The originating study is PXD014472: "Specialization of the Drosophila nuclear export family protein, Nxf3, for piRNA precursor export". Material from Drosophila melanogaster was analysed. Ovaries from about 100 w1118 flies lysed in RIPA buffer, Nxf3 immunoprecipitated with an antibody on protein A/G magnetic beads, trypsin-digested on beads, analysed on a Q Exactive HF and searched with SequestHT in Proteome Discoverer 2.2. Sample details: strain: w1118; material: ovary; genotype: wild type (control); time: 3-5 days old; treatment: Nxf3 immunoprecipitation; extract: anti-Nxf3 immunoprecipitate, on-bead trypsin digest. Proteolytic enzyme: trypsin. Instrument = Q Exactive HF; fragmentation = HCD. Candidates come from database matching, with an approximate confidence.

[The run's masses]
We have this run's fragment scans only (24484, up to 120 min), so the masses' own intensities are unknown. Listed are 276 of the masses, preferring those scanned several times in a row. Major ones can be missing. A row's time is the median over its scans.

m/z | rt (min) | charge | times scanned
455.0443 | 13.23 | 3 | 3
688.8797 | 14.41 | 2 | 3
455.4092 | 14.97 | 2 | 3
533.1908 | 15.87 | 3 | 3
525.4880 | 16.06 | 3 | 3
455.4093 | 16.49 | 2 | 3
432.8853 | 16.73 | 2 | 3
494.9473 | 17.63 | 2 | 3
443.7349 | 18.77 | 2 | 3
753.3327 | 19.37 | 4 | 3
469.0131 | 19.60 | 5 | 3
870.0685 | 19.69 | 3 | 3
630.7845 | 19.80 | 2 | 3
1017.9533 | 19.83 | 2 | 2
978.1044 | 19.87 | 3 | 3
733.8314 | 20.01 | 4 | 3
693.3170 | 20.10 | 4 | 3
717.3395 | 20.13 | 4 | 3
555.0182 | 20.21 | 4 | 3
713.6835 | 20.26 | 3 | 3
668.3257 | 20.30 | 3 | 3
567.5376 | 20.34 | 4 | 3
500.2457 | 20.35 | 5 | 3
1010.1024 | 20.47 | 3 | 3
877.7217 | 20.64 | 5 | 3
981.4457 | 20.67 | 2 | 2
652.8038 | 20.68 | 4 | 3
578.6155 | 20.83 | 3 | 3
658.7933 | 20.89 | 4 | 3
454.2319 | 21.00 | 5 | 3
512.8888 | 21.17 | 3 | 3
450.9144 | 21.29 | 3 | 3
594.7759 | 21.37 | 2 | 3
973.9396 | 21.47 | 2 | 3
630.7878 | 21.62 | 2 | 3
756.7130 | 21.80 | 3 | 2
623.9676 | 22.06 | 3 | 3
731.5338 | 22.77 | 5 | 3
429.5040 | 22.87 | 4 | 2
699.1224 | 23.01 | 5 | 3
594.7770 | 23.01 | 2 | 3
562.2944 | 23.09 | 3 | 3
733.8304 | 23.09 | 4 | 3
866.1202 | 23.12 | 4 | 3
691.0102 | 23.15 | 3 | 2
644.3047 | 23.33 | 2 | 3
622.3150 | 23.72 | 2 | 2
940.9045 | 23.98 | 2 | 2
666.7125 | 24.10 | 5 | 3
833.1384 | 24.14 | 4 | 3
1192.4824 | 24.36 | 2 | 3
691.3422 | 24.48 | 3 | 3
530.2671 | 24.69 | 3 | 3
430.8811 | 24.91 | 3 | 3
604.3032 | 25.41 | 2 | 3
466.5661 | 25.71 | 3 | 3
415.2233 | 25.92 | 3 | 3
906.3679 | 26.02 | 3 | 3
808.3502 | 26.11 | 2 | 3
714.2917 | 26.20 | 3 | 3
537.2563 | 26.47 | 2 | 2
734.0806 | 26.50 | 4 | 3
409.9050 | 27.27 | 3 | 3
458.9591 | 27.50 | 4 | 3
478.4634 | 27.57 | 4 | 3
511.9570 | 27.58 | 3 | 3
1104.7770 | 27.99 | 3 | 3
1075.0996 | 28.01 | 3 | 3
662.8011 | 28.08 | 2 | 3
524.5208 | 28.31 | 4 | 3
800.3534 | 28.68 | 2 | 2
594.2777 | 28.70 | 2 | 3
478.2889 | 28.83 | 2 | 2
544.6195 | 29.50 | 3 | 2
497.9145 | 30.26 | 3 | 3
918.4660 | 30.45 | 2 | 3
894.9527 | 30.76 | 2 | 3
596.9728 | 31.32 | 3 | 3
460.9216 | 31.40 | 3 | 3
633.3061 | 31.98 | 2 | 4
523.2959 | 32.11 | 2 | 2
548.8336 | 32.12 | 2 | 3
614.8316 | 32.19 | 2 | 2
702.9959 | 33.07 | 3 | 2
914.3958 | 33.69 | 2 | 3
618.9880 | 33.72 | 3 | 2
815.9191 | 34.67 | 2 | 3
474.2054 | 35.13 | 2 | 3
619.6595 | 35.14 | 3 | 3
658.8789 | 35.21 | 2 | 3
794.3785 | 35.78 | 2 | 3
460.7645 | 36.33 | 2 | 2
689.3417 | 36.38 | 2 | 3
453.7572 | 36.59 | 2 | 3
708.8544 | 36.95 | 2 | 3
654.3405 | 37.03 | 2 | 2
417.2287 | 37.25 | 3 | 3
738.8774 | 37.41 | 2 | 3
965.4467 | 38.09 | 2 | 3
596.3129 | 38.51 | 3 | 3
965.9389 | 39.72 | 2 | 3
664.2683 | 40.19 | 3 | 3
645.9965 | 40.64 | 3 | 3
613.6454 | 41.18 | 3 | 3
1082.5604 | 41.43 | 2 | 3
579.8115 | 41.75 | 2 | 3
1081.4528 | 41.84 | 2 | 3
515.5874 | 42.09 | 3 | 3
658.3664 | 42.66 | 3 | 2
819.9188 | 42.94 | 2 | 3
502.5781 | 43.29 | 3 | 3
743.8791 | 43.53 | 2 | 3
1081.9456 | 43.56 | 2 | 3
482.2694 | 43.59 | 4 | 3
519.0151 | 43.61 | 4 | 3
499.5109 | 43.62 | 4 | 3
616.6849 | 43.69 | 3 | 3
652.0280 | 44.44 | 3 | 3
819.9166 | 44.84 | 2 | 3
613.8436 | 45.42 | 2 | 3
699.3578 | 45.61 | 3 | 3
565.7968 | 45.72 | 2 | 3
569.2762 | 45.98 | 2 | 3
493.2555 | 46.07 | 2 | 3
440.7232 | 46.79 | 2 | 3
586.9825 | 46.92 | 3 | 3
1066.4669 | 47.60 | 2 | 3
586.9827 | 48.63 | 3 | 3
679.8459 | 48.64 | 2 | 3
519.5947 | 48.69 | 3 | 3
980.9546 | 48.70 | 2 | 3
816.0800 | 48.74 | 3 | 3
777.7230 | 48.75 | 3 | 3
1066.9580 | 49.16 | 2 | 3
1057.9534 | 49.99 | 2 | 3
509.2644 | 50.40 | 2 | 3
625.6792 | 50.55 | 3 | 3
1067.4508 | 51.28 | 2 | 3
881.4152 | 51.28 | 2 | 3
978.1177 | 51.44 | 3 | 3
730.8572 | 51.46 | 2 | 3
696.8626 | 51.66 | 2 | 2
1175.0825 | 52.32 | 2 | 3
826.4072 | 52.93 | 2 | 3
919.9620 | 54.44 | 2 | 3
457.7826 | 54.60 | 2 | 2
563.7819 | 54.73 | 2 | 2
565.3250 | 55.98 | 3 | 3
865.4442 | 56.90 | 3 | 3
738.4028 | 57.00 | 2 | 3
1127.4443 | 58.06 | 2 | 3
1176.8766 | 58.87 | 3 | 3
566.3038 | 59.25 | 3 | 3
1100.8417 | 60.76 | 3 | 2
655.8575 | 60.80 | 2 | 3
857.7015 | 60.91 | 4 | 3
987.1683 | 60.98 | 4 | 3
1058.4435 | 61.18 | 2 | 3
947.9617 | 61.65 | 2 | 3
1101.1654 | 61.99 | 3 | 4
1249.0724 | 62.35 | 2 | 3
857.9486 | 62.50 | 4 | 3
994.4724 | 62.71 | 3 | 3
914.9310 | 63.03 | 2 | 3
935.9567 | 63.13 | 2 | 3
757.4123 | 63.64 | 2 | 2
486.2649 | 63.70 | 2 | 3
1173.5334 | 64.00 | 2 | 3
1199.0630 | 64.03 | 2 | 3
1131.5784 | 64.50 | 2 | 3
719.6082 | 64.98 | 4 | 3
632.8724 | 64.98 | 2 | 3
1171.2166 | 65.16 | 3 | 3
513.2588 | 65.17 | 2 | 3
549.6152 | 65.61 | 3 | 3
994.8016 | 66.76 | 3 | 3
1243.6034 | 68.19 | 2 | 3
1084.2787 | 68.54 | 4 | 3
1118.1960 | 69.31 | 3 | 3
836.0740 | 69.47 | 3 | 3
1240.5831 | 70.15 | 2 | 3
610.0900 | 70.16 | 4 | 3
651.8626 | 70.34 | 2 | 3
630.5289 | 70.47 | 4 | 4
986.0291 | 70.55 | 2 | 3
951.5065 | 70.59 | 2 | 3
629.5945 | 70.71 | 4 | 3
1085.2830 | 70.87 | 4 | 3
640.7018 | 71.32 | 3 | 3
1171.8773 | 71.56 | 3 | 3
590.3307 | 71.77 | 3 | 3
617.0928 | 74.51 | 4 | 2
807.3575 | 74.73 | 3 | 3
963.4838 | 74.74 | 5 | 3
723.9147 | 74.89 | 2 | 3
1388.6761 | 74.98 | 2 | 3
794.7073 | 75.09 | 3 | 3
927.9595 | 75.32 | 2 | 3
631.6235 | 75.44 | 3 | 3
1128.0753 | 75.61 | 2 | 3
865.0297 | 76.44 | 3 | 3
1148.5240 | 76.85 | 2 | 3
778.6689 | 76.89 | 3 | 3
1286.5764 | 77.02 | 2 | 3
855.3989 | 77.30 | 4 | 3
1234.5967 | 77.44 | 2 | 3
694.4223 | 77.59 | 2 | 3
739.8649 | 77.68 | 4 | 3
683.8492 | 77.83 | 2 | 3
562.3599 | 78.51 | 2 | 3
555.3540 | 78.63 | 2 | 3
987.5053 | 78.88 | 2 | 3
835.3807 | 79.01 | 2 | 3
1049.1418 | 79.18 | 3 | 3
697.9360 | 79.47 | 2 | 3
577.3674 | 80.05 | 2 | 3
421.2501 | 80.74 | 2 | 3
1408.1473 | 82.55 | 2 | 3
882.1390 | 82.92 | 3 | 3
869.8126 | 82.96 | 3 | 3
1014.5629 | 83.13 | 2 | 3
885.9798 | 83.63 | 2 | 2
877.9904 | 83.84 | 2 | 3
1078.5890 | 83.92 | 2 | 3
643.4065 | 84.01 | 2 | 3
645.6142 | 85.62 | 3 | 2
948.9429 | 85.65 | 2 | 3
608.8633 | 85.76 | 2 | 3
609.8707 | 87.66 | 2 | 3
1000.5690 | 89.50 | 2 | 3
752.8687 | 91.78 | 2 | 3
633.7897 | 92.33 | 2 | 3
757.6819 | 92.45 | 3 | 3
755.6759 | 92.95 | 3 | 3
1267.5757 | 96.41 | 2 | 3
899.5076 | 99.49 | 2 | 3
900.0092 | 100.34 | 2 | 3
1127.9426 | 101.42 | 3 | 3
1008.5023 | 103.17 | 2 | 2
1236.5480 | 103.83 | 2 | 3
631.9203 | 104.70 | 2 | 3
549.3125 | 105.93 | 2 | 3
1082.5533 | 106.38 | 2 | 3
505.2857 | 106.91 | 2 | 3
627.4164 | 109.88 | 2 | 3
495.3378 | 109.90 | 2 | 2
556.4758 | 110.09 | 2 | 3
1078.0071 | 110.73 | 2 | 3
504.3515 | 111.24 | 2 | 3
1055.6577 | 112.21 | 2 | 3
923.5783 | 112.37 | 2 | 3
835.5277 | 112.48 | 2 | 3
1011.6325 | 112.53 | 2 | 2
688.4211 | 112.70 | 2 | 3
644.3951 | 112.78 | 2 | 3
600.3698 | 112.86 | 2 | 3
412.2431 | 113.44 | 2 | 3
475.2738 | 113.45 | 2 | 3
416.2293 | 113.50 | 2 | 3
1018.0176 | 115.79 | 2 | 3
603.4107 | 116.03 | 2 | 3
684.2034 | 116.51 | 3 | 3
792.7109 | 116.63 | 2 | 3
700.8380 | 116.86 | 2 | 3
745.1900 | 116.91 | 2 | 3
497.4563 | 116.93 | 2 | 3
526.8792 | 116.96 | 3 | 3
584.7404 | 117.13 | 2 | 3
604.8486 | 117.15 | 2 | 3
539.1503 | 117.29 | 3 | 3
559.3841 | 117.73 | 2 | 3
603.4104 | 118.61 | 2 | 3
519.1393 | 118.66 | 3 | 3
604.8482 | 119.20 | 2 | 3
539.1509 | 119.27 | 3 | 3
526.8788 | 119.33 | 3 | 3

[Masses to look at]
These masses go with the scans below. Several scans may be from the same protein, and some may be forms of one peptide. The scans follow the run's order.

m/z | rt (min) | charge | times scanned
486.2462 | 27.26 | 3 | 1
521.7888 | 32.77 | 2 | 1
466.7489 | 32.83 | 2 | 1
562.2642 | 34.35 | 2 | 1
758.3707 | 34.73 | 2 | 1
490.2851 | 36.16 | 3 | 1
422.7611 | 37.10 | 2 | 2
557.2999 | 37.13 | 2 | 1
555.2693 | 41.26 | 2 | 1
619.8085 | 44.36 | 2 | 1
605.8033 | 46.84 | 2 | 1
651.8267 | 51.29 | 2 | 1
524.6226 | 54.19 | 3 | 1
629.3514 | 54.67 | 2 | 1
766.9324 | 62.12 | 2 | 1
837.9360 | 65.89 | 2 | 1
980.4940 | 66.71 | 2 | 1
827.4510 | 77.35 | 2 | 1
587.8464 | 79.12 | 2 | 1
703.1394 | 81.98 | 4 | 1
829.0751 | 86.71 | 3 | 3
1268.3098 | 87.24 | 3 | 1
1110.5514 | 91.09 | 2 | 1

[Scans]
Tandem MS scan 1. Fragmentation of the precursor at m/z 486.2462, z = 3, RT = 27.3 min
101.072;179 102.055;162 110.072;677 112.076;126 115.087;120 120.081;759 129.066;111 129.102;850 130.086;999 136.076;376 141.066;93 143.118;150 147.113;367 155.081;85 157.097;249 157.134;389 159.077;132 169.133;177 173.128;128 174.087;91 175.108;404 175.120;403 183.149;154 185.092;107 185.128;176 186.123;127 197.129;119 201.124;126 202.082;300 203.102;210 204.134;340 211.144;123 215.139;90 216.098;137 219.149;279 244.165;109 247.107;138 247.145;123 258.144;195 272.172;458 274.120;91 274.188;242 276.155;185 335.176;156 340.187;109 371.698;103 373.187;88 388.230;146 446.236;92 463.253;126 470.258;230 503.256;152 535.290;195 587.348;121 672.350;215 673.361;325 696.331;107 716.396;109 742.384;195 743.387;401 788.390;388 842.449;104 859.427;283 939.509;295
Peptide: TTNSNPVAHSLMGK (0.99)
From: Multifunctional protein r (r, P05990)
Annotated peaks: y(1)+ 147.113; y(2)+ 204.134; y(3)+ 335.176; y(5)+ 535.290; y(6)+ 672.350; y(7)+ 743.387; y(8)+ 842.449; y(9)+ 939.509; y(9)++ 470.258; b(2)+ 203.102; y(1)-H2O+ 129.102; y(1)-NH3+ 130.086; y(2)-H2O+ 186.123; b(2)-H2O+ 185.092; b(7)-H2O+ 696.331; a(2)+ 175.108; H immonium 110.072

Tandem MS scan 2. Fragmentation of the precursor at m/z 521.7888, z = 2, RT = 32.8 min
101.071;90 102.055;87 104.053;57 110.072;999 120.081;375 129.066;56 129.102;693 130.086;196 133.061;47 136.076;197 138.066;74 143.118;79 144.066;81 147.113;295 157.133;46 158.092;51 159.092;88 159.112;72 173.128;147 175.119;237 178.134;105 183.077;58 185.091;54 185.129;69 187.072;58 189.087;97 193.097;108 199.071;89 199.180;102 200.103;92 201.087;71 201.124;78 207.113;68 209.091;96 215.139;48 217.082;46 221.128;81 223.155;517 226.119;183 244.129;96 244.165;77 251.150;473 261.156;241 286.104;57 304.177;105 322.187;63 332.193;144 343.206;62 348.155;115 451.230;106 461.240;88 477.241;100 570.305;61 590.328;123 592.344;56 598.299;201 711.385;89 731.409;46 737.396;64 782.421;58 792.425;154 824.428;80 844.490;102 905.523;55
Peptide: HLAEFLANK (0.99)
From: Multifunctional protein r (r, P05990)
Annotated peaks: y(1)+ 147.113; y(2)+ 261.156; y(3)+ 332.193; y(5)+ 592.344; y(7)+ 792.425; b(2)+ 251.150; b(3)+ 322.187; b(4)+ 451.230; b(4)++ 226.119; b(5)+ 598.299; b(6)+ 711.385; b(7)+ 782.421; y(1)-H2O+ 129.102; y(1)-NH3+ 130.086; y(2)-NH3+ 244.129; b(3)-H2O+ 304.177; a(2)+ 223.155; a(5)+ 570.305; internal LA-CO 157.133; internal AE-H2O 183.077; internal LA 185.129; internal AE 201.087; internal AEF 348.155; internal LAEF 461.240; E immonium 102.055; H immonium 110.072; F immonium 120.081

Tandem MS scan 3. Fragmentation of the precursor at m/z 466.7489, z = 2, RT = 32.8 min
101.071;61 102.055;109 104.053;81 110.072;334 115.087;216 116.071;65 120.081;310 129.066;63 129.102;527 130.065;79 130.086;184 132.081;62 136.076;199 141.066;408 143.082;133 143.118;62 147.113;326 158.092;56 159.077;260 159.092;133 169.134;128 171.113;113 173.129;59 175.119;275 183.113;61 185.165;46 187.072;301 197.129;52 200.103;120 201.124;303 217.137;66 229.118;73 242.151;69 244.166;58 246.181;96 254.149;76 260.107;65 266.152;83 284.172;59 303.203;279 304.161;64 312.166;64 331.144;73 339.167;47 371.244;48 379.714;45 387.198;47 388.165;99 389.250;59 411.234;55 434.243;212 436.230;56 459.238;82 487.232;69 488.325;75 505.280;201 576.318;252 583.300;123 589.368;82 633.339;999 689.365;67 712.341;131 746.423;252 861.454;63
Peptide: ADLGAAMGVK (0.99)
From: H/ACA ribonucleoprotein complex subunit 2 (NHP2, Q9V3U2)
Annotated peaks: y(1)+ 147.113; y(2)+ 246.181; y(3)+ 303.203; y(4)+ 434.243; y(5)+ 505.280; y(6)+ 576.318; y(7)+ 633.339; y(8)+ 746.423; y(9)+ 861.454; b(2)+ 187.072; y(1)-H2O+ 129.102; y(1)-NH3+ 130.086; b(4)-H2O+ 339.167; a(2)+ 159.077; internal GAA 200.103; internal LGA 242.151; internal AMG 260.107; internal GAAM 331.144; M immonium 104.053

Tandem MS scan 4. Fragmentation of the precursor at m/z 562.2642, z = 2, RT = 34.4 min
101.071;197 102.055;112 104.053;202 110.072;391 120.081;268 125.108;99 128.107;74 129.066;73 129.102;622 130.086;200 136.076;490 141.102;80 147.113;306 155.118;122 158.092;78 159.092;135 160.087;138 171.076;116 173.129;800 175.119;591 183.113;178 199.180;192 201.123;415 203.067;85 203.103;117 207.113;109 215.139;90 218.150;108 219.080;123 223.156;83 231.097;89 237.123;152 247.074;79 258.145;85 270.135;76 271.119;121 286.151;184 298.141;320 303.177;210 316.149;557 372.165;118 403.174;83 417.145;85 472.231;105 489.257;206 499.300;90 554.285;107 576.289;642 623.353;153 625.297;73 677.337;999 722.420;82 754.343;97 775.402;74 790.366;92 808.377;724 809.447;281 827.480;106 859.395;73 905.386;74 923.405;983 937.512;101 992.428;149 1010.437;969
Peptide: LSDMTSWQR (0.99)
From: Multifunctional protein r (r, P05990)
Annotated peaks: y(1)+ 175.119; y(2)+ 303.177; y(3)+ 489.257; y(4)+ 576.289; y(5)+ 677.337; y(6)+ 808.377; y(7)+ 923.405; y(8)+ 1010.437; b(2)+ 201.123; b(3)+ 316.149; y(1)-NH3+ 158.092; y(2)-NH3+ 286.151; y(3)-NH3+ 472.231; y(6)-H2O+ 790.366; y(7)-H2O+ 905.386; y(8)-H2O+ 992.428; b(2)-H2O+ 183.113; b(3)-H2O+ 298.141; a(2)+ 173.129; internal SD 203.067; internal DM-CO 219.080; internal DM 247.074; Q immonium 101.071; M immonium 104.053; W immonium 159.092

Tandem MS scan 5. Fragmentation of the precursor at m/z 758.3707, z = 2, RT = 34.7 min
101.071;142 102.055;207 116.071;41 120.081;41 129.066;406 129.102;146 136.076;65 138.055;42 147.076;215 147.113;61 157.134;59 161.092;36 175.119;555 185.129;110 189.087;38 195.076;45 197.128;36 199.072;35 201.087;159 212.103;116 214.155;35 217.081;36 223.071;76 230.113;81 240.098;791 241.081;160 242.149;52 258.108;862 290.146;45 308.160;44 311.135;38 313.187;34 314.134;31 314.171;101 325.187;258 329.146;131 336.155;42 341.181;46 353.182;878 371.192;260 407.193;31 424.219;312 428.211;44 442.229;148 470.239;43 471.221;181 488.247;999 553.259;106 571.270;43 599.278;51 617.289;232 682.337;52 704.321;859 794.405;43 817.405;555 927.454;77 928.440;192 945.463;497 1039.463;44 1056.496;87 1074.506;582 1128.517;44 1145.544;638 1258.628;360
Peptide: EQLAEQLSEPTDR (0.99)
From: Multifunctional protein r (r, P05990)
Annotated peaks: y(1)+ 175.119; y(2)+ 290.146; y(4)+ 488.247; y(5)+ 617.289; y(6)+ 704.321; y(7)+ 817.405; y(8)+ 945.463; y(9)+ 1074.506; y(10)+ 1145.544; y(11)+ 1258.628; b(2)+ 258.108; b(3)+ 371.192; b(4)+ 442.229; b(5)+ 571.270; y(4)-H2O+ 470.239; y(4)-NH3+ 471.221; y(5)-H2O+ 599.278; y(8)-H2O+ 927.454; y(8)-NH3+ 928.440; y(9)-H2O+ 1056.496; y(10)-NH3+ 1128.517; b(2)-H2O+ 240.098; b(2)-NH3+ 241.081; b(3)-H2O+ 353.182; b(4)-H2O+ 424.219; b(5)-H2O+ 553.259; b(7)-H2O+ 794.405; a(1)+ 102.055; a(2)+ 230.113; internal LA-CO 157.134; internal LA 185.129; internal SE-CO 189.087; internal SE-H2O 199.072; internal AE 201.087; internal QL-CO 214.155; internal SE 217.081; internal QL 242.149; internal AEQ-H2O 311.135; internal QLA 313.187; internal SEP 314.134; internal LAE 314.171; internal AEQ 329.146; Q immonium 101.071

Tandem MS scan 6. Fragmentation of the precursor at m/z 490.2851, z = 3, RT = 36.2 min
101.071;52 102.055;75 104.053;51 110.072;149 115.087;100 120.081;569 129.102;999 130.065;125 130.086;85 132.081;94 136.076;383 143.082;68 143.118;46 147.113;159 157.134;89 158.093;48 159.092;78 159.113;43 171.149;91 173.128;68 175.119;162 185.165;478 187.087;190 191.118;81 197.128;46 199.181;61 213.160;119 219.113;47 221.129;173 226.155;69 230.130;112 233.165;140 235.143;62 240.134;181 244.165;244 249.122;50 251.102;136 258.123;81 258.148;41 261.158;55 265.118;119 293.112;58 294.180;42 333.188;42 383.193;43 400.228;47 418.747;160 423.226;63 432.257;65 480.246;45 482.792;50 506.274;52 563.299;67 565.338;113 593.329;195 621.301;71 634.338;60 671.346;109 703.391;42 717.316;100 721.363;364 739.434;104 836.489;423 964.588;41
Peptide: IVYEKPPVEGLPK (0.99)
From: Multifunctional protein r (r, P05990)
Annotated peaks: y(1)+ 147.113; y(2)+ 244.165; y(7)+ 739.434; y(8)+ 836.489; y(8)++ 418.747; y(9)+ 964.588; y(9)++ 482.792; b(2)+ 213.160; y(1)-H2O+ 129.102; y(1)-NH3+ 130.086; y(2)-H2O+ 226.155; a(2)+ 185.165; internal PPV 294.180; internal PVEG 383.193; internal PPVE 423.226; internal PPVEG 480.246; internal PPVEGL 593.329; E immonium 102.055; Y immonium 136.076

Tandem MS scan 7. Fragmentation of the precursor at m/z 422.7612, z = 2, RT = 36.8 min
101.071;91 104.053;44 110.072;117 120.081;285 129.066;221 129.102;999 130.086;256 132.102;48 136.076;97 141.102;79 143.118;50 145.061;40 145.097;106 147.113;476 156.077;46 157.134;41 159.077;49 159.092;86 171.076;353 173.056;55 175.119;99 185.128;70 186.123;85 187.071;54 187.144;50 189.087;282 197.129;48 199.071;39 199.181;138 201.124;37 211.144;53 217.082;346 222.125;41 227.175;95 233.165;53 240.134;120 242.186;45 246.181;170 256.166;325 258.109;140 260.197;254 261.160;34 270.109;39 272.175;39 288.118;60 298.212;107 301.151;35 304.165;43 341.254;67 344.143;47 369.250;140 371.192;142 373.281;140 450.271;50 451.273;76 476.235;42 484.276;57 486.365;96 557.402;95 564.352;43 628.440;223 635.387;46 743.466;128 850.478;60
Peptide: TDAALLLK (0.99)
From: Multifunctional protein r (r, P05990)
Annotated peaks: y(1)+ 147.113; y(2)+ 260.197; y(3)+ 373.281; y(4)+ 486.365; y(5)+ 557.402; y(6)+ 628.440; y(7)+ 743.466; b(2)+ 217.082; b(3)+ 288.118; y(1)-H2O+ 129.102; y(1)-NH3+ 130.086; y(2)-H2O+ 242.186; b(2)-H2O+ 199.071; b(3)-H2O+ 270.109; a(2)+ 189.087; internal AAL 256.166; internal DAA 258.109; internal ALL 298.212; internal AALL 369.250; internal DAAL 371.192

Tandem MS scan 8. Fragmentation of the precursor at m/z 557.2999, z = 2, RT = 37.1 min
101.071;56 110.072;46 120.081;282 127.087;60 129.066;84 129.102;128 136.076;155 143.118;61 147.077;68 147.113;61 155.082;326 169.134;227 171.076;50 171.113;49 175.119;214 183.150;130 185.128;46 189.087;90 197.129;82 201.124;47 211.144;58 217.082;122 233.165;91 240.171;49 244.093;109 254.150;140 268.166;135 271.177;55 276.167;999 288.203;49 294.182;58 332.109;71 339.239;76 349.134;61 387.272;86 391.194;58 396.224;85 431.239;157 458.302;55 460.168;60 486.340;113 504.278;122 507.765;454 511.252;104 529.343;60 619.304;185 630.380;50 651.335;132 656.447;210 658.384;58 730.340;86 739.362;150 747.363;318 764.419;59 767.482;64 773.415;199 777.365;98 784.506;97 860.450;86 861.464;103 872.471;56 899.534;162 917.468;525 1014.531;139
Peptide: VPGIQDIDTR (0.99)
From: Multifunctional protein r (r, P05990)
Annotated peaks: y(1)+ 175.119; y(2)+ 276.167; y(3)+ 391.194; y(4)+ 504.278; y(5)+ 619.304; y(6)+ 747.363; y(7)+ 860.450; y(8)+ 917.468; y(9)+ 1014.531; y(9)++ 507.765; b(2)+ 197.129; b(3)+ 254.150; y(6)-NH3+ 730.340; a(2)+ 169.134; internal PG-CO 127.087; internal GI-CO 143.118; internal PG 155.082; internal GI 171.113; internal DT-CO 189.087; internal DT 217.082; internal QD 244.093; internal PGI 268.166; internal PGIQ 396.224; internal PGIQD 511.252; Q immonium 101.071

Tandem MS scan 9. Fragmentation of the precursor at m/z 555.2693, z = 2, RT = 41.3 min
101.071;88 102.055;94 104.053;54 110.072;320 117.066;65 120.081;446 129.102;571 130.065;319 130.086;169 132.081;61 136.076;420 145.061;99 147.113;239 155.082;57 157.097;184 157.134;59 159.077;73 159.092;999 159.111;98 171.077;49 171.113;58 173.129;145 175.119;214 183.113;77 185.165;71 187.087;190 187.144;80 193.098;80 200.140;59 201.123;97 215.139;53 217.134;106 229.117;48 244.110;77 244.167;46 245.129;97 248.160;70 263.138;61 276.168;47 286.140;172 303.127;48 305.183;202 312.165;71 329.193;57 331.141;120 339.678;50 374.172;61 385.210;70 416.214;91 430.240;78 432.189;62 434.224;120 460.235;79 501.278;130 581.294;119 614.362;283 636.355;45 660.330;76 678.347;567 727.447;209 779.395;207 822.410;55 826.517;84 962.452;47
Peptide: SGWTPFEGTK (0.99)
From: Multifunctional protein r (r, P05990)
Annotated peaks: y(1)+ 147.113; y(2)+ 248.160; y(3)+ 305.183; y(4)+ 434.224; y(5)+ 581.294; y(6)+ 678.347; y(6)++ 339.678; y(7)+ 779.395; b(2)+ 145.061; b(3)+ 331.141; b(4)+ 432.189; y(1)-H2O+ 129.102; y(1)-NH3+ 130.086; y(4)-H2O+ 416.214; y(6)-H2O+ 660.330; a(2)+ 117.066; internal GT 159.077; internal PF-CO 217.134; internal GW 244.110; internal PF 245.129; internal PFE 374.172; E immonium 102.055; F immonium 120.081; W immonium 159.092

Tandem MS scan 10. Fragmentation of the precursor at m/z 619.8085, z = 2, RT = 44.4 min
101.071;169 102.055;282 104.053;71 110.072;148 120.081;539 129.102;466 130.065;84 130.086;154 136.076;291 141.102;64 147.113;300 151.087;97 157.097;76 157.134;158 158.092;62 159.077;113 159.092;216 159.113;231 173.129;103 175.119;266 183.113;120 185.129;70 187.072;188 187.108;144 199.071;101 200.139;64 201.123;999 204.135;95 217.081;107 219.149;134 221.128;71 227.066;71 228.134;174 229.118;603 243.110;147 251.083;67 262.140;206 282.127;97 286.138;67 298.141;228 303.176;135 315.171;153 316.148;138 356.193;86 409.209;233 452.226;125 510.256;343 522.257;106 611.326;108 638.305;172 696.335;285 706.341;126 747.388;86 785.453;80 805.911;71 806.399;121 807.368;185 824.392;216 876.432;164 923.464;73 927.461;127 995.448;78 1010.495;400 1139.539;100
Peptide: VESVQWTFDK (0.99)
From: Multifunctional protein r (r, P05990)
Annotated peaks: y(1)+ 147.113; y(2)+ 262.140; y(3)+ 409.209; y(4)+ 510.256; y(5)+ 696.335; y(6)+ 824.392; y(7)+ 923.464; y(8)+ 1010.495; y(9)+ 1139.539; b(2)+ 229.118; b(3)+ 316.148; y(1)-H2O+ 129.102; y(1)-NH3+ 130.086; y(6)-NH3+ 807.368; b(3)-H2O+ 298.141; a(2)+ 201.123; internal SV-CO 159.113; internal SV 187.108; internal ES-H2O 199.071; internal VQ-CO 200.139; internal ES 217.081; internal VQ 228.134; Q immonium 101.071; E immonium 102.055; F immonium 120.081; W immonium 159.092

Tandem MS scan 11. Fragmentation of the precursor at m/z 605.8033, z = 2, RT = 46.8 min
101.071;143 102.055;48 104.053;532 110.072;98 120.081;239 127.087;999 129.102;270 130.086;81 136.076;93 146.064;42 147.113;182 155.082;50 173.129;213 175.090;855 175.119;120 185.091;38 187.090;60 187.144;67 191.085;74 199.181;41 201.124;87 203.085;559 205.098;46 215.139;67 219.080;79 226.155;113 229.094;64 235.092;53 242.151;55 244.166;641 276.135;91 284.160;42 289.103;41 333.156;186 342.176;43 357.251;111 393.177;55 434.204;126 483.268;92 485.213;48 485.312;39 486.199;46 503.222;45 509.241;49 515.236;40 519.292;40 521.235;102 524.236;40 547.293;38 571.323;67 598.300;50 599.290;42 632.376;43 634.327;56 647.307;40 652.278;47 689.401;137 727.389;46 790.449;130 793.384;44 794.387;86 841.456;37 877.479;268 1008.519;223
Peptide: AMMSTGFQIPK (0.99)
From: Multifunctional protein r (r, P05990)
Annotated peaks: y(1)+ 147.113; y(2)+ 244.166; y(3)+ 357.251; y(4)+ 485.312; y(5)+ 632.376; y(6)+ 689.401; y(7)+ 790.449; y(8)+ 877.479; y(9)+ 1008.519; b(2)+ 203.085; y(1)-H2O+ 129.102; y(1)-NH3+ 130.086; y(2)-H2O+ 226.155; a(2)+ 175.090; internal MS-CO 191.085; internal GF 205.098; internal MS 219.080; internal QI 242.151; internal FQ 276.135; internal GFQ 333.156; internal STGF 393.177; internal TGFQ 434.204; Q immonium 101.071; M immonium 104.053; F immonium 120.081

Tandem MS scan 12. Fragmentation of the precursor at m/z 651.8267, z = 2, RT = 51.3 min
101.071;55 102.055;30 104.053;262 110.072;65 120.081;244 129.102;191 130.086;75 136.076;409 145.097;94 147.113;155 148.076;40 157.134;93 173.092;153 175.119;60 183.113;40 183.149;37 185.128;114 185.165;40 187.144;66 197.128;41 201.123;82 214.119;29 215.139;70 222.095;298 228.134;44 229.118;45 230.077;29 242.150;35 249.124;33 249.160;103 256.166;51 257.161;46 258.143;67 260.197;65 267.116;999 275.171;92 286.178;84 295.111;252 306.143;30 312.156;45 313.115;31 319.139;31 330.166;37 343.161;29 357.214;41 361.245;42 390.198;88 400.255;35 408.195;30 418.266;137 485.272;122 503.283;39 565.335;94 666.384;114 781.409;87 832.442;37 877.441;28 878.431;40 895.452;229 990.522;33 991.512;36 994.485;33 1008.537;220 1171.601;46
Peptide: MYLNDTFGTLK (0.99)
From: Multifunctional protein r (r, P05990)
Annotated peaks: y(1)+ 147.113; y(2)+ 260.197; y(3)+ 361.245; y(4)+ 418.266; y(5)+ 565.335; y(6)+ 666.384; y(7)+ 781.409; y(8)+ 895.452; y(9)+ 1008.537; y(10)+ 1171.601; b(2)+ 295.111; b(3)+ 408.195; y(1)-H2O+ 129.102; y(1)-NH3+ 130.086; y(4)-H2O+ 400.255; y(8)-H2O+ 877.441; y(8)-NH3+ 878.431; y(9)-H2O+ 990.522; y(9)-NH3+ 991.512; a(2)+ 267.116; internal TL-CO 187.144; internal TL-H2O 197.128; internal TL 215.139; internal LN 228.134; internal ND 230.077; internal TF 249.124; internal TFG 306.143; internal LND 343.161; M immonium 104.053; F immonium 120.081; Y immonium 136.076

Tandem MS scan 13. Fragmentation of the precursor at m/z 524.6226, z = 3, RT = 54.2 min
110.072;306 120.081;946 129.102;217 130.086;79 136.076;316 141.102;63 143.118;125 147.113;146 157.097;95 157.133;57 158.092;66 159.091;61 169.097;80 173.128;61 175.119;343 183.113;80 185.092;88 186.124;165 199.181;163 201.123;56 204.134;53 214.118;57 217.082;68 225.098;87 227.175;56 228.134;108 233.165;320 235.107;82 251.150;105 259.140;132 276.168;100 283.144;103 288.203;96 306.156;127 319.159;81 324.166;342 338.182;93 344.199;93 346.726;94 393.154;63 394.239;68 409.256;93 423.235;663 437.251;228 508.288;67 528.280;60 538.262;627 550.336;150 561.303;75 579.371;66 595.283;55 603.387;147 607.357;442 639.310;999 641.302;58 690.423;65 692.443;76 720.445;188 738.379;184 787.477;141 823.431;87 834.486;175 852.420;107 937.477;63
Peptide: no reliable match

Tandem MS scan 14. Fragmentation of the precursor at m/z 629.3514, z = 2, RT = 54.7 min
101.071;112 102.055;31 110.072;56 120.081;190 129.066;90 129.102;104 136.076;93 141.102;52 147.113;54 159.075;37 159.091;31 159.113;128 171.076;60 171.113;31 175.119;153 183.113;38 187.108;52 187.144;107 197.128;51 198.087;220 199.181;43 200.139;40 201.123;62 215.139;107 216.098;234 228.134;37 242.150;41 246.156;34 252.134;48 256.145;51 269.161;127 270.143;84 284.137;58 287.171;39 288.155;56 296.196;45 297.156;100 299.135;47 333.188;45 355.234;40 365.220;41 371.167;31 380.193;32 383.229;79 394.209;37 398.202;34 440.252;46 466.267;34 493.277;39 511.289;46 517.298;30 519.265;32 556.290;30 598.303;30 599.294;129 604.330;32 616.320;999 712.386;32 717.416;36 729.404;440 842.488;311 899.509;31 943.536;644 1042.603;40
Peptide: GASVTLLPWSAR (0.99)
From: Multifunctional protein r (r, P05990)
Annotated peaks: y(1)+ 175.119; y(2)+ 246.156; y(3)+ 333.188; y(4)+ 519.265; y(5)+ 616.320; y(6)+ 729.404; y(7)+ 842.488; y(8)+ 943.536; y(9)+ 1042.603; b(2)+ 129.066; b(3)+ 216.098; y(5)-NH3+ 599.294; b(3)-H2O+ 198.087; b(4)-H2O+ 297.156; b(5)-H2O+ 398.202; b(6)-H2O+ 511.289; a(2)+ 101.071; internal AS 159.075; internal SV-CO 159.113; internal VT-H2O 183.113; internal SV 187.108; internal TL-CO 187.144; internal TL-H2O 197.128; internal VT 201.123; internal TL 215.139; internal PW-CO 256.145; internal SVT-H2O 270.143; internal PW 284.137; internal SVT 288.155; W immonium 159.091

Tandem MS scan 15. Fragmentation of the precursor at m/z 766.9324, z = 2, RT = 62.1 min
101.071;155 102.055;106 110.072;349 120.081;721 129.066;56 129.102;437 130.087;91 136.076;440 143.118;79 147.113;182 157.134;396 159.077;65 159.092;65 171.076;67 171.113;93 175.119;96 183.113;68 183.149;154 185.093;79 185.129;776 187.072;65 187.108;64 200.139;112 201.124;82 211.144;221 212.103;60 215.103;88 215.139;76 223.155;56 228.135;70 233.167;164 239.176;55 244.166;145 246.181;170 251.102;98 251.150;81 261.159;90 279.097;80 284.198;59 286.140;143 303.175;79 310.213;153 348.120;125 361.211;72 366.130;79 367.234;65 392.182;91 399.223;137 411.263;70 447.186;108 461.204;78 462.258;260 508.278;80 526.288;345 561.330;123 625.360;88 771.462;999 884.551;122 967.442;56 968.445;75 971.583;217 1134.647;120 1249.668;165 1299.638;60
Peptide: LAVDYSIPLVTDVK (0.99)
From: Multifunctional protein r (r, P05990)
Annotated peaks: y(1)+ 147.113; y(2)+ 246.181; y(3)+ 361.211; y(4)+ 462.258; y(5)+ 561.330; y(7)+ 771.462; y(8)+ 884.551; y(9)+ 971.583; y(10)+ 1134.647; y(11)+ 1249.668; b(2)+ 185.129; b(3)+ 284.198; b(4)+ 399.223; y(1)-H2O+ 129.102; y(1)-NH3+ 130.087; a(2)+ 157.134; internal AV-CO 143.118; internal AV 171.113; internal SI-H2O 183.113; internal IP-CO 183.149; internal VD-CO 187.108; internal SI 201.124; internal IP 211.144; internal VD 215.103; internal YS 251.102; internal DY 279.097; internal AVD 286.140; internal PLV 310.213; internal DYS-H2O 348.120; internal DYS 366.130; internal SIPL 411.263; internal PLVTD 526.288; internal PLVTDV 625.360; Y immonium 136.076

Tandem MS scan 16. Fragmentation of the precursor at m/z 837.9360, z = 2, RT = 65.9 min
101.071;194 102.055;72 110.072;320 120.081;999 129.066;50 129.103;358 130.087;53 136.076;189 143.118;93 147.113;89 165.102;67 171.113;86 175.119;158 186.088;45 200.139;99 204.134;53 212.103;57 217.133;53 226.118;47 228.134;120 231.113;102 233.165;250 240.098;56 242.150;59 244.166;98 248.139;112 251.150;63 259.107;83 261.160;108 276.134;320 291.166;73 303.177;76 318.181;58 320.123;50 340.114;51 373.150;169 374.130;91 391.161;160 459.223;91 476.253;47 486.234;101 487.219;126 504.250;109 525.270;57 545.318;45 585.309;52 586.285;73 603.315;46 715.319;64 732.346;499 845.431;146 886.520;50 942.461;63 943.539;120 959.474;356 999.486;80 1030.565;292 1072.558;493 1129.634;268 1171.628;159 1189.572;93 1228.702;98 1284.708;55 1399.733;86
Peptide: QFDLVINLPMSGGGAR (0.99)
From: Multifunctional protein r (r, P05990)
Annotated peaks: y(1)+ 175.119; y(3)+ 303.177; y(8)+ 732.346; y(9)+ 845.431; y(10)+ 959.474; y(11)+ 1072.558; y(13)+ 1284.708; y(14)+ 1399.733; b(2)+ 276.134; b(3)+ 391.161; b(4)+ 504.250; b(5)+ 603.315; b(10)+ 1171.628; y(8)-NH3+ 715.319; b(2)-NH3+ 259.107; b(3)-H2O+ 373.150; b(4)-H2O+ 486.234; b(4)-NH3+ 487.219; b(5)-H2O+ 585.309; b(5)-NH3+ 586.285; a(1)+ 101.071; a(2)+ 248.139; a(4)+ 476.253; internal GA 129.066; internal GGA 186.088; internal IN-CO 200.139; internal IN 228.134; F immonium 120.081

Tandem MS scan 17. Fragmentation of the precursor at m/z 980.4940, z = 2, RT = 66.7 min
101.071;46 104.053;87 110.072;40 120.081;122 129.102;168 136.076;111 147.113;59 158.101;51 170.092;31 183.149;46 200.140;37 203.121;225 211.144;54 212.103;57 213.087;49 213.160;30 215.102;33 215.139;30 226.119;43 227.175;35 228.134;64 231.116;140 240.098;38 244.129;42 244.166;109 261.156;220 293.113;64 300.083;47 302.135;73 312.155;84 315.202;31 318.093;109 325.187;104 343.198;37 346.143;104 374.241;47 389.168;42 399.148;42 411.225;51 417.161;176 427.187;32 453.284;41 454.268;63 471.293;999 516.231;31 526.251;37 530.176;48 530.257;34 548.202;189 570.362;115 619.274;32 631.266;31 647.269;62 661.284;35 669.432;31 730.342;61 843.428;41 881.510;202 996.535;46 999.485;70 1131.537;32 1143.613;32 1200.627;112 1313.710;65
Peptide: MVDSDVLGFDPDVVPLNK (0.99)
From: Multifunctional protein r (r, P05990)
Annotated peaks: y(1)+ 147.113; y(2)+ 261.156; y(3)+ 374.241; y(4)+ 471.293; y(5)+ 570.362; y(6)+ 669.432; y(8)+ 881.510; y(9)+ 996.535; y(10)+ 1143.613; y(11)+ 1200.627; y(12)+ 1313.710; b(2)+ 231.116; b(3)+ 346.143; b(5)+ 548.202; b(6)+ 647.269; y(1)-H2O+ 129.102; y(2)-NH3+ 244.129; y(4)-H2O+ 453.284; y(4)-NH3+ 454.268; a(2)+ 203.121; a(6)+ 619.274; internal PL-CO 183.149; internal LN-CO 200.140; internal PL 211.144; internal DP 213.087; internal VL 213.160; internal VD 215.102; internal LN 228.134; internal DSD-H2O 300.083; internal VDS 302.135; internal PDV 312.155; internal DSD 318.093; internal PLN 325.187; internal PDVV 411.225; internal VDSD 417.161; M immonium 104.053; F immonium 120.081

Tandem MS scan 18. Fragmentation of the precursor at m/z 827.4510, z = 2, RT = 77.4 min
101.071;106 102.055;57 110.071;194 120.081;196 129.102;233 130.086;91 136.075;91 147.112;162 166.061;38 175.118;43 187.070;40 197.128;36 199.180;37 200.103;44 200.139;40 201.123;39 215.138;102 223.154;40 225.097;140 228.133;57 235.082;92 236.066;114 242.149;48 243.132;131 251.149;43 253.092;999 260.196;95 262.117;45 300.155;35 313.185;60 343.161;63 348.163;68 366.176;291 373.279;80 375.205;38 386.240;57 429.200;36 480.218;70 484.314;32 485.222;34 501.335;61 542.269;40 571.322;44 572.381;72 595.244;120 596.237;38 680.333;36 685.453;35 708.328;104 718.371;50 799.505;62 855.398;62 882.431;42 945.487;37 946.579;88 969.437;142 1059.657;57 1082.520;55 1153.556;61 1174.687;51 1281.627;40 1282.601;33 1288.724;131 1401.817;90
Peptide: DHLNDIFNLAQLLK (0.99)
From: Multifunctional protein r (r, P05990)
Annotated peaks: y(1)+ 147.112; y(2)+ 260.196; y(3)+ 373.279; y(4)+ 501.335; y(5)+ 572.381; y(6)+ 685.453; y(7)+ 799.505; y(8)+ 946.579; y(9)+ 1059.657; y(10)+ 1174.687; y(11)+ 1288.724; y(12)+ 1401.817; b(2)+ 253.092; b(3)+ 366.176; b(4)+ 480.218; b(5)+ 595.244; b(6)+ 708.328; b(7)+ 855.398; b(8)+ 969.437; b(8)++ 485.222; b(9)+ 1082.520; b(10)+ 1153.556; b(11)+ 1281.627; y(1)-H2O+ 129.102; y(1)-NH3+ 130.086; y(4)-NH3+ 484.314; b(2)-H2O+ 235.082; b(3)-H2O+ 348.163; a(2)+ 225.097; a(6)+ 680.333; internal AQ 200.103; internal LN-CO 200.139; internal HL-CO 223.154; internal LN 228.133; internal QL 242.149; internal HL 251.149; internal FN 262.117; internal LAQ 313.185; internal LND 343.161; Q immonium 101.071; H immonium 110.071; F immonium 120.081

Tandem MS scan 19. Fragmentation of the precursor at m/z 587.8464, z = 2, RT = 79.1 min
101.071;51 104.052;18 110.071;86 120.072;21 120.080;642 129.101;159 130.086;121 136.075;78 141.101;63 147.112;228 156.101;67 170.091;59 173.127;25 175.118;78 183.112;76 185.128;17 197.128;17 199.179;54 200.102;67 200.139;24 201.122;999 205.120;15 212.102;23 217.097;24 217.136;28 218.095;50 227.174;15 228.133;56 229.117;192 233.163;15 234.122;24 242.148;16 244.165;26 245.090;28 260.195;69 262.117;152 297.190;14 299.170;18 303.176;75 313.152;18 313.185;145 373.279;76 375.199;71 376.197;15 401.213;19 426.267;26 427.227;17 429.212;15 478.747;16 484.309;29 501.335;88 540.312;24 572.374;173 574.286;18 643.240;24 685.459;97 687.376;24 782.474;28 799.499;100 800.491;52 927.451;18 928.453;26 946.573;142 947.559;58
Relative to scan 18, the neutral mass is about 479.21 Da lighter. Recurring here: scan 18's y(1)+, y(2)+, y(3)+, y(4)+, y(5)+, y(6)+, y(7)+ and y(8)+. Moved by the same mass: scan 18's b(6)+ to 229.117 (b(2)+ here).
Peptide: DIFNLAQLLK (0.99)
From: Multifunctional protein r (r, P05990)
Annotated peaks: y(1)+ 147.112; y(2)+ 260.195; y(3)+ 373.279; y(4)+ 501.335; y(5)+ 572.374; y(6)+ 685.459; y(7)+ 799.499; y(8)+ 946.573; b(2)+ 229.117; y(1)-H2O+ 129.101; y(1)-NH3+ 130.086; y(4)-NH3+ 484.309; y(7)-NH3+ 782.474; a(2)+ 201.122; internal LA 185.128; internal LL-CO 199.179; internal AQ 200.102; internal NL-CO 200.139; internal LL 227.174; internal NL 228.133; internal FN-CO 234.122; internal QL 242.148; internal FN 262.117; internal NLA 299.170; internal LAQ 313.185; internal IFN 375.199; internal LAQL 426.267; internal NLAQ 427.227; Q immonium 101.071; F immonium 120.080

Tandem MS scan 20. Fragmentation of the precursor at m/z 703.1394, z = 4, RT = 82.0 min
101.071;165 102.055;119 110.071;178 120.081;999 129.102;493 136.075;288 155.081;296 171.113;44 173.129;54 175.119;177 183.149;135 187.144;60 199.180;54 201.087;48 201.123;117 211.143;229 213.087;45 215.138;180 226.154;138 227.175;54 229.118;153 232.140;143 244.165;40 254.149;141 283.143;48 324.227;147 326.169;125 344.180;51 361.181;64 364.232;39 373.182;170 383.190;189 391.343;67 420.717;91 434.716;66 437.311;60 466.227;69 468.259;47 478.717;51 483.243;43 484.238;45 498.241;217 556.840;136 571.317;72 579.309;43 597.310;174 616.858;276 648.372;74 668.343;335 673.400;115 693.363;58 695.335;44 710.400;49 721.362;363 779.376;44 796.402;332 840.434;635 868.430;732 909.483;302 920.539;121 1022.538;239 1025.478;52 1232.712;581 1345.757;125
Peptide: SERPPPGFPGVETILPLLLQAVHEGR (0.99)
From: Multifunctional protein r (r, P05990)
Annotated peaks: y(1)+ 175.119; y(2)+ 232.140; y(3)+ 361.181; y(4)+ 498.241; y(5)+ 597.310; y(6)+ 668.343; y(7)+ 796.402; y(8)+ 909.483; y(11)+ 1232.712; y(11)++ 616.858; y(12)++ 673.400; b(3)+ 373.182; b(7)+ 721.362; b(8)+ 868.430; b(8)++ 434.716; b(9)++ 483.243; y(7)-NH3+ 779.376; a(7)+ 693.363; a(8)+ 840.434; internal PG 155.081; internal AV 171.113; internal LP-CO 183.149; internal TI-CO 187.144; internal IL-CO 199.180; internal VE-CO 201.123; internal LP 211.143; internal TI 215.138; internal IL 227.175; internal VE 229.118; internal PGV 254.149; internal ILP 324.227; internal ETI-H2O 326.169; internal ETI 344.180; internal PGVE 383.190; internal ILPL 437.311; internal PGVET 484.238; Q immonium 101.071; E immonium 102.055; H immonium 110.071; F immonium 120.081

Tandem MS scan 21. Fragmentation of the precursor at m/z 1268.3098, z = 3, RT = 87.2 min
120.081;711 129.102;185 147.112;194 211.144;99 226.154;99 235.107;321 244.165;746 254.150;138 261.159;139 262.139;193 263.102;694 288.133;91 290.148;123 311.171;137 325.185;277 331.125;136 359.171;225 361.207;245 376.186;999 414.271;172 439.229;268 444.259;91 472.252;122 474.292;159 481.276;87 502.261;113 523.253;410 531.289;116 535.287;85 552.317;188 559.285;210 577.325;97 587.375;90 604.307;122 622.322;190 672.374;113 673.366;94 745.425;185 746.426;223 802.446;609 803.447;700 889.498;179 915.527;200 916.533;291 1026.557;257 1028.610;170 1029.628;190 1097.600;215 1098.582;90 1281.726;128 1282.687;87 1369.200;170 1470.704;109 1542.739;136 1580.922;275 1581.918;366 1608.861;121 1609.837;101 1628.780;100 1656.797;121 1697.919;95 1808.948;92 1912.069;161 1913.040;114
Peptide: AAFSLGGLGSGFANN[Deamidated]EEELQSLAQQALAHSSQLIVDK selected as M+1 (0.30) / AAFSLGGLGSGFAN[Deamidated]NEEELQSLAQQALAHSSQLIVDK selected as M+1 (0.25) / AAFSLGGLGSGFANNEEELQSLAQQALAHSSQLIVDK selected as M+2 (0.20) / AAFSLGGLGSGFANNEEELQ[Deamidated]SLAQQALAHSSQLIVDK selected as M+1 (0.05)
Deamidation and a 13C precursor both add about 1 Da.
From: Multifunctional protein r (r, P05990)
Annotated peaks, assuming the first: y(1)+ 147.112; y(2)+ 262.139; y(3)+ 361.207; y(4)+ 474.292; y(5)+ 587.375; y(8)+ 889.498; y(9)+ 1026.557; y(10)+ 1097.600; y(12)+ 1281.726; y(15)+ 1608.861; y(25)++ 1369.200; y(32)++ 1656.797; b(3)+ 290.148; b(7)+ 604.307; y(1)-H2O+ 129.102; b(4)-H2O+ 359.171; b(5)-H2O+ 472.252; F immonium 120.081

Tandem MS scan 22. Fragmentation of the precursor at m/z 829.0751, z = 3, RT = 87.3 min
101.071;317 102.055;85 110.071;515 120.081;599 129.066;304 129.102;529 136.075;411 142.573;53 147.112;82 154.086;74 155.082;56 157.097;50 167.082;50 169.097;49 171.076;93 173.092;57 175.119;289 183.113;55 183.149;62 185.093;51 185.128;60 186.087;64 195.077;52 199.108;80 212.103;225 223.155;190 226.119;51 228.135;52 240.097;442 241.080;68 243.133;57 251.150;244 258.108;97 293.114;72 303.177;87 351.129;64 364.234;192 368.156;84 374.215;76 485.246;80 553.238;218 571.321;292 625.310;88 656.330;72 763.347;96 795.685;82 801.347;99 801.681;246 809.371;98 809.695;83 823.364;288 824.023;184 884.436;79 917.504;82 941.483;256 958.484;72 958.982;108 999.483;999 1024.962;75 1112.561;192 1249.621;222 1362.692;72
Peptide: unassigned

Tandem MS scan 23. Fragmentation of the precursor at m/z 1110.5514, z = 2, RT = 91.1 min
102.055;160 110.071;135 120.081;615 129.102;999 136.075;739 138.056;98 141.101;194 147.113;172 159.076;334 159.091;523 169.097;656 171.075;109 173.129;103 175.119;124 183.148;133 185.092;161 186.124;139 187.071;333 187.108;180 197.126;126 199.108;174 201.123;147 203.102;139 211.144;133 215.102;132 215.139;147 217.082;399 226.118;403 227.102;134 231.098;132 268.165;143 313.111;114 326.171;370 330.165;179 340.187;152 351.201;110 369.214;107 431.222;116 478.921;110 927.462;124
Peptide: none found

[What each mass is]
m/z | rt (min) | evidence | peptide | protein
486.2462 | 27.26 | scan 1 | TTNSNPVAHSLMGK | r
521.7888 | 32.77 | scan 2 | HLAEFLANK | r
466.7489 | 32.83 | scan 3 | ADLGAAMGVK | NHP2
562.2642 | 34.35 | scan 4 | LSDMTSWQR | r
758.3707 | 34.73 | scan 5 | EQLAEQLSEPTDR | r
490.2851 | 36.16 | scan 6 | IVYEKPPVEGLPK | r
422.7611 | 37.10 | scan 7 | TDAALLLK | r
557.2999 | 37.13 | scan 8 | VPGIQDIDTR | r
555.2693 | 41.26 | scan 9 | SGWTPFEGTK | r
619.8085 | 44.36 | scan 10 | VESVQWTFDK | r
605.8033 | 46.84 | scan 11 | AMMSTGFQIPK | r
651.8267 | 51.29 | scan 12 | MYLNDTFGTLK | r
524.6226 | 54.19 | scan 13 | unknown | -
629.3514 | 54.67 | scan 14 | GASVTLLPWSAR | r
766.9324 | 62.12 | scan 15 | LAVDYSIPLVTDVK | r
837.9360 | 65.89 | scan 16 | QFDLVINLPMSGGGAR | r
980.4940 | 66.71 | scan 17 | MVDSDVLGFDPDVVPLNK | r
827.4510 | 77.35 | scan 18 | DHLNDIFNLAQLLK | r
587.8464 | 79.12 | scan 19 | DIFNLAQLLK | r
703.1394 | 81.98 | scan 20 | SERPPPGFPGVETILPLLLQAVHEGR | r
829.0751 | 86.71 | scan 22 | unknown | -
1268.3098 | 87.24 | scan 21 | AAFSLGGLGSGFANN[Deamidated]EEELQSLAQQALAHSSQLIVDK selected as M+1 (uncertain) | r
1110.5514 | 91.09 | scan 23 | unknown | -

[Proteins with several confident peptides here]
- Scans 1, 2, 4, 5, 6, 7, 8, 9, 10, 11, 12, 14, 15, 16, 17, 18, 19, 20 and 21: 19 peptides of Multifunctional protein r (r, P05990). These scans cover residues 126-135, 151-163, 215-226, 566-602, 793-823, 872-879, 1316-1326, 1373-1382, 1394-1418, 1433-1446, 1572-1591, 1712-1737, 1784-1793, 1905-1918 and 1929-1942 of its 2224 residues.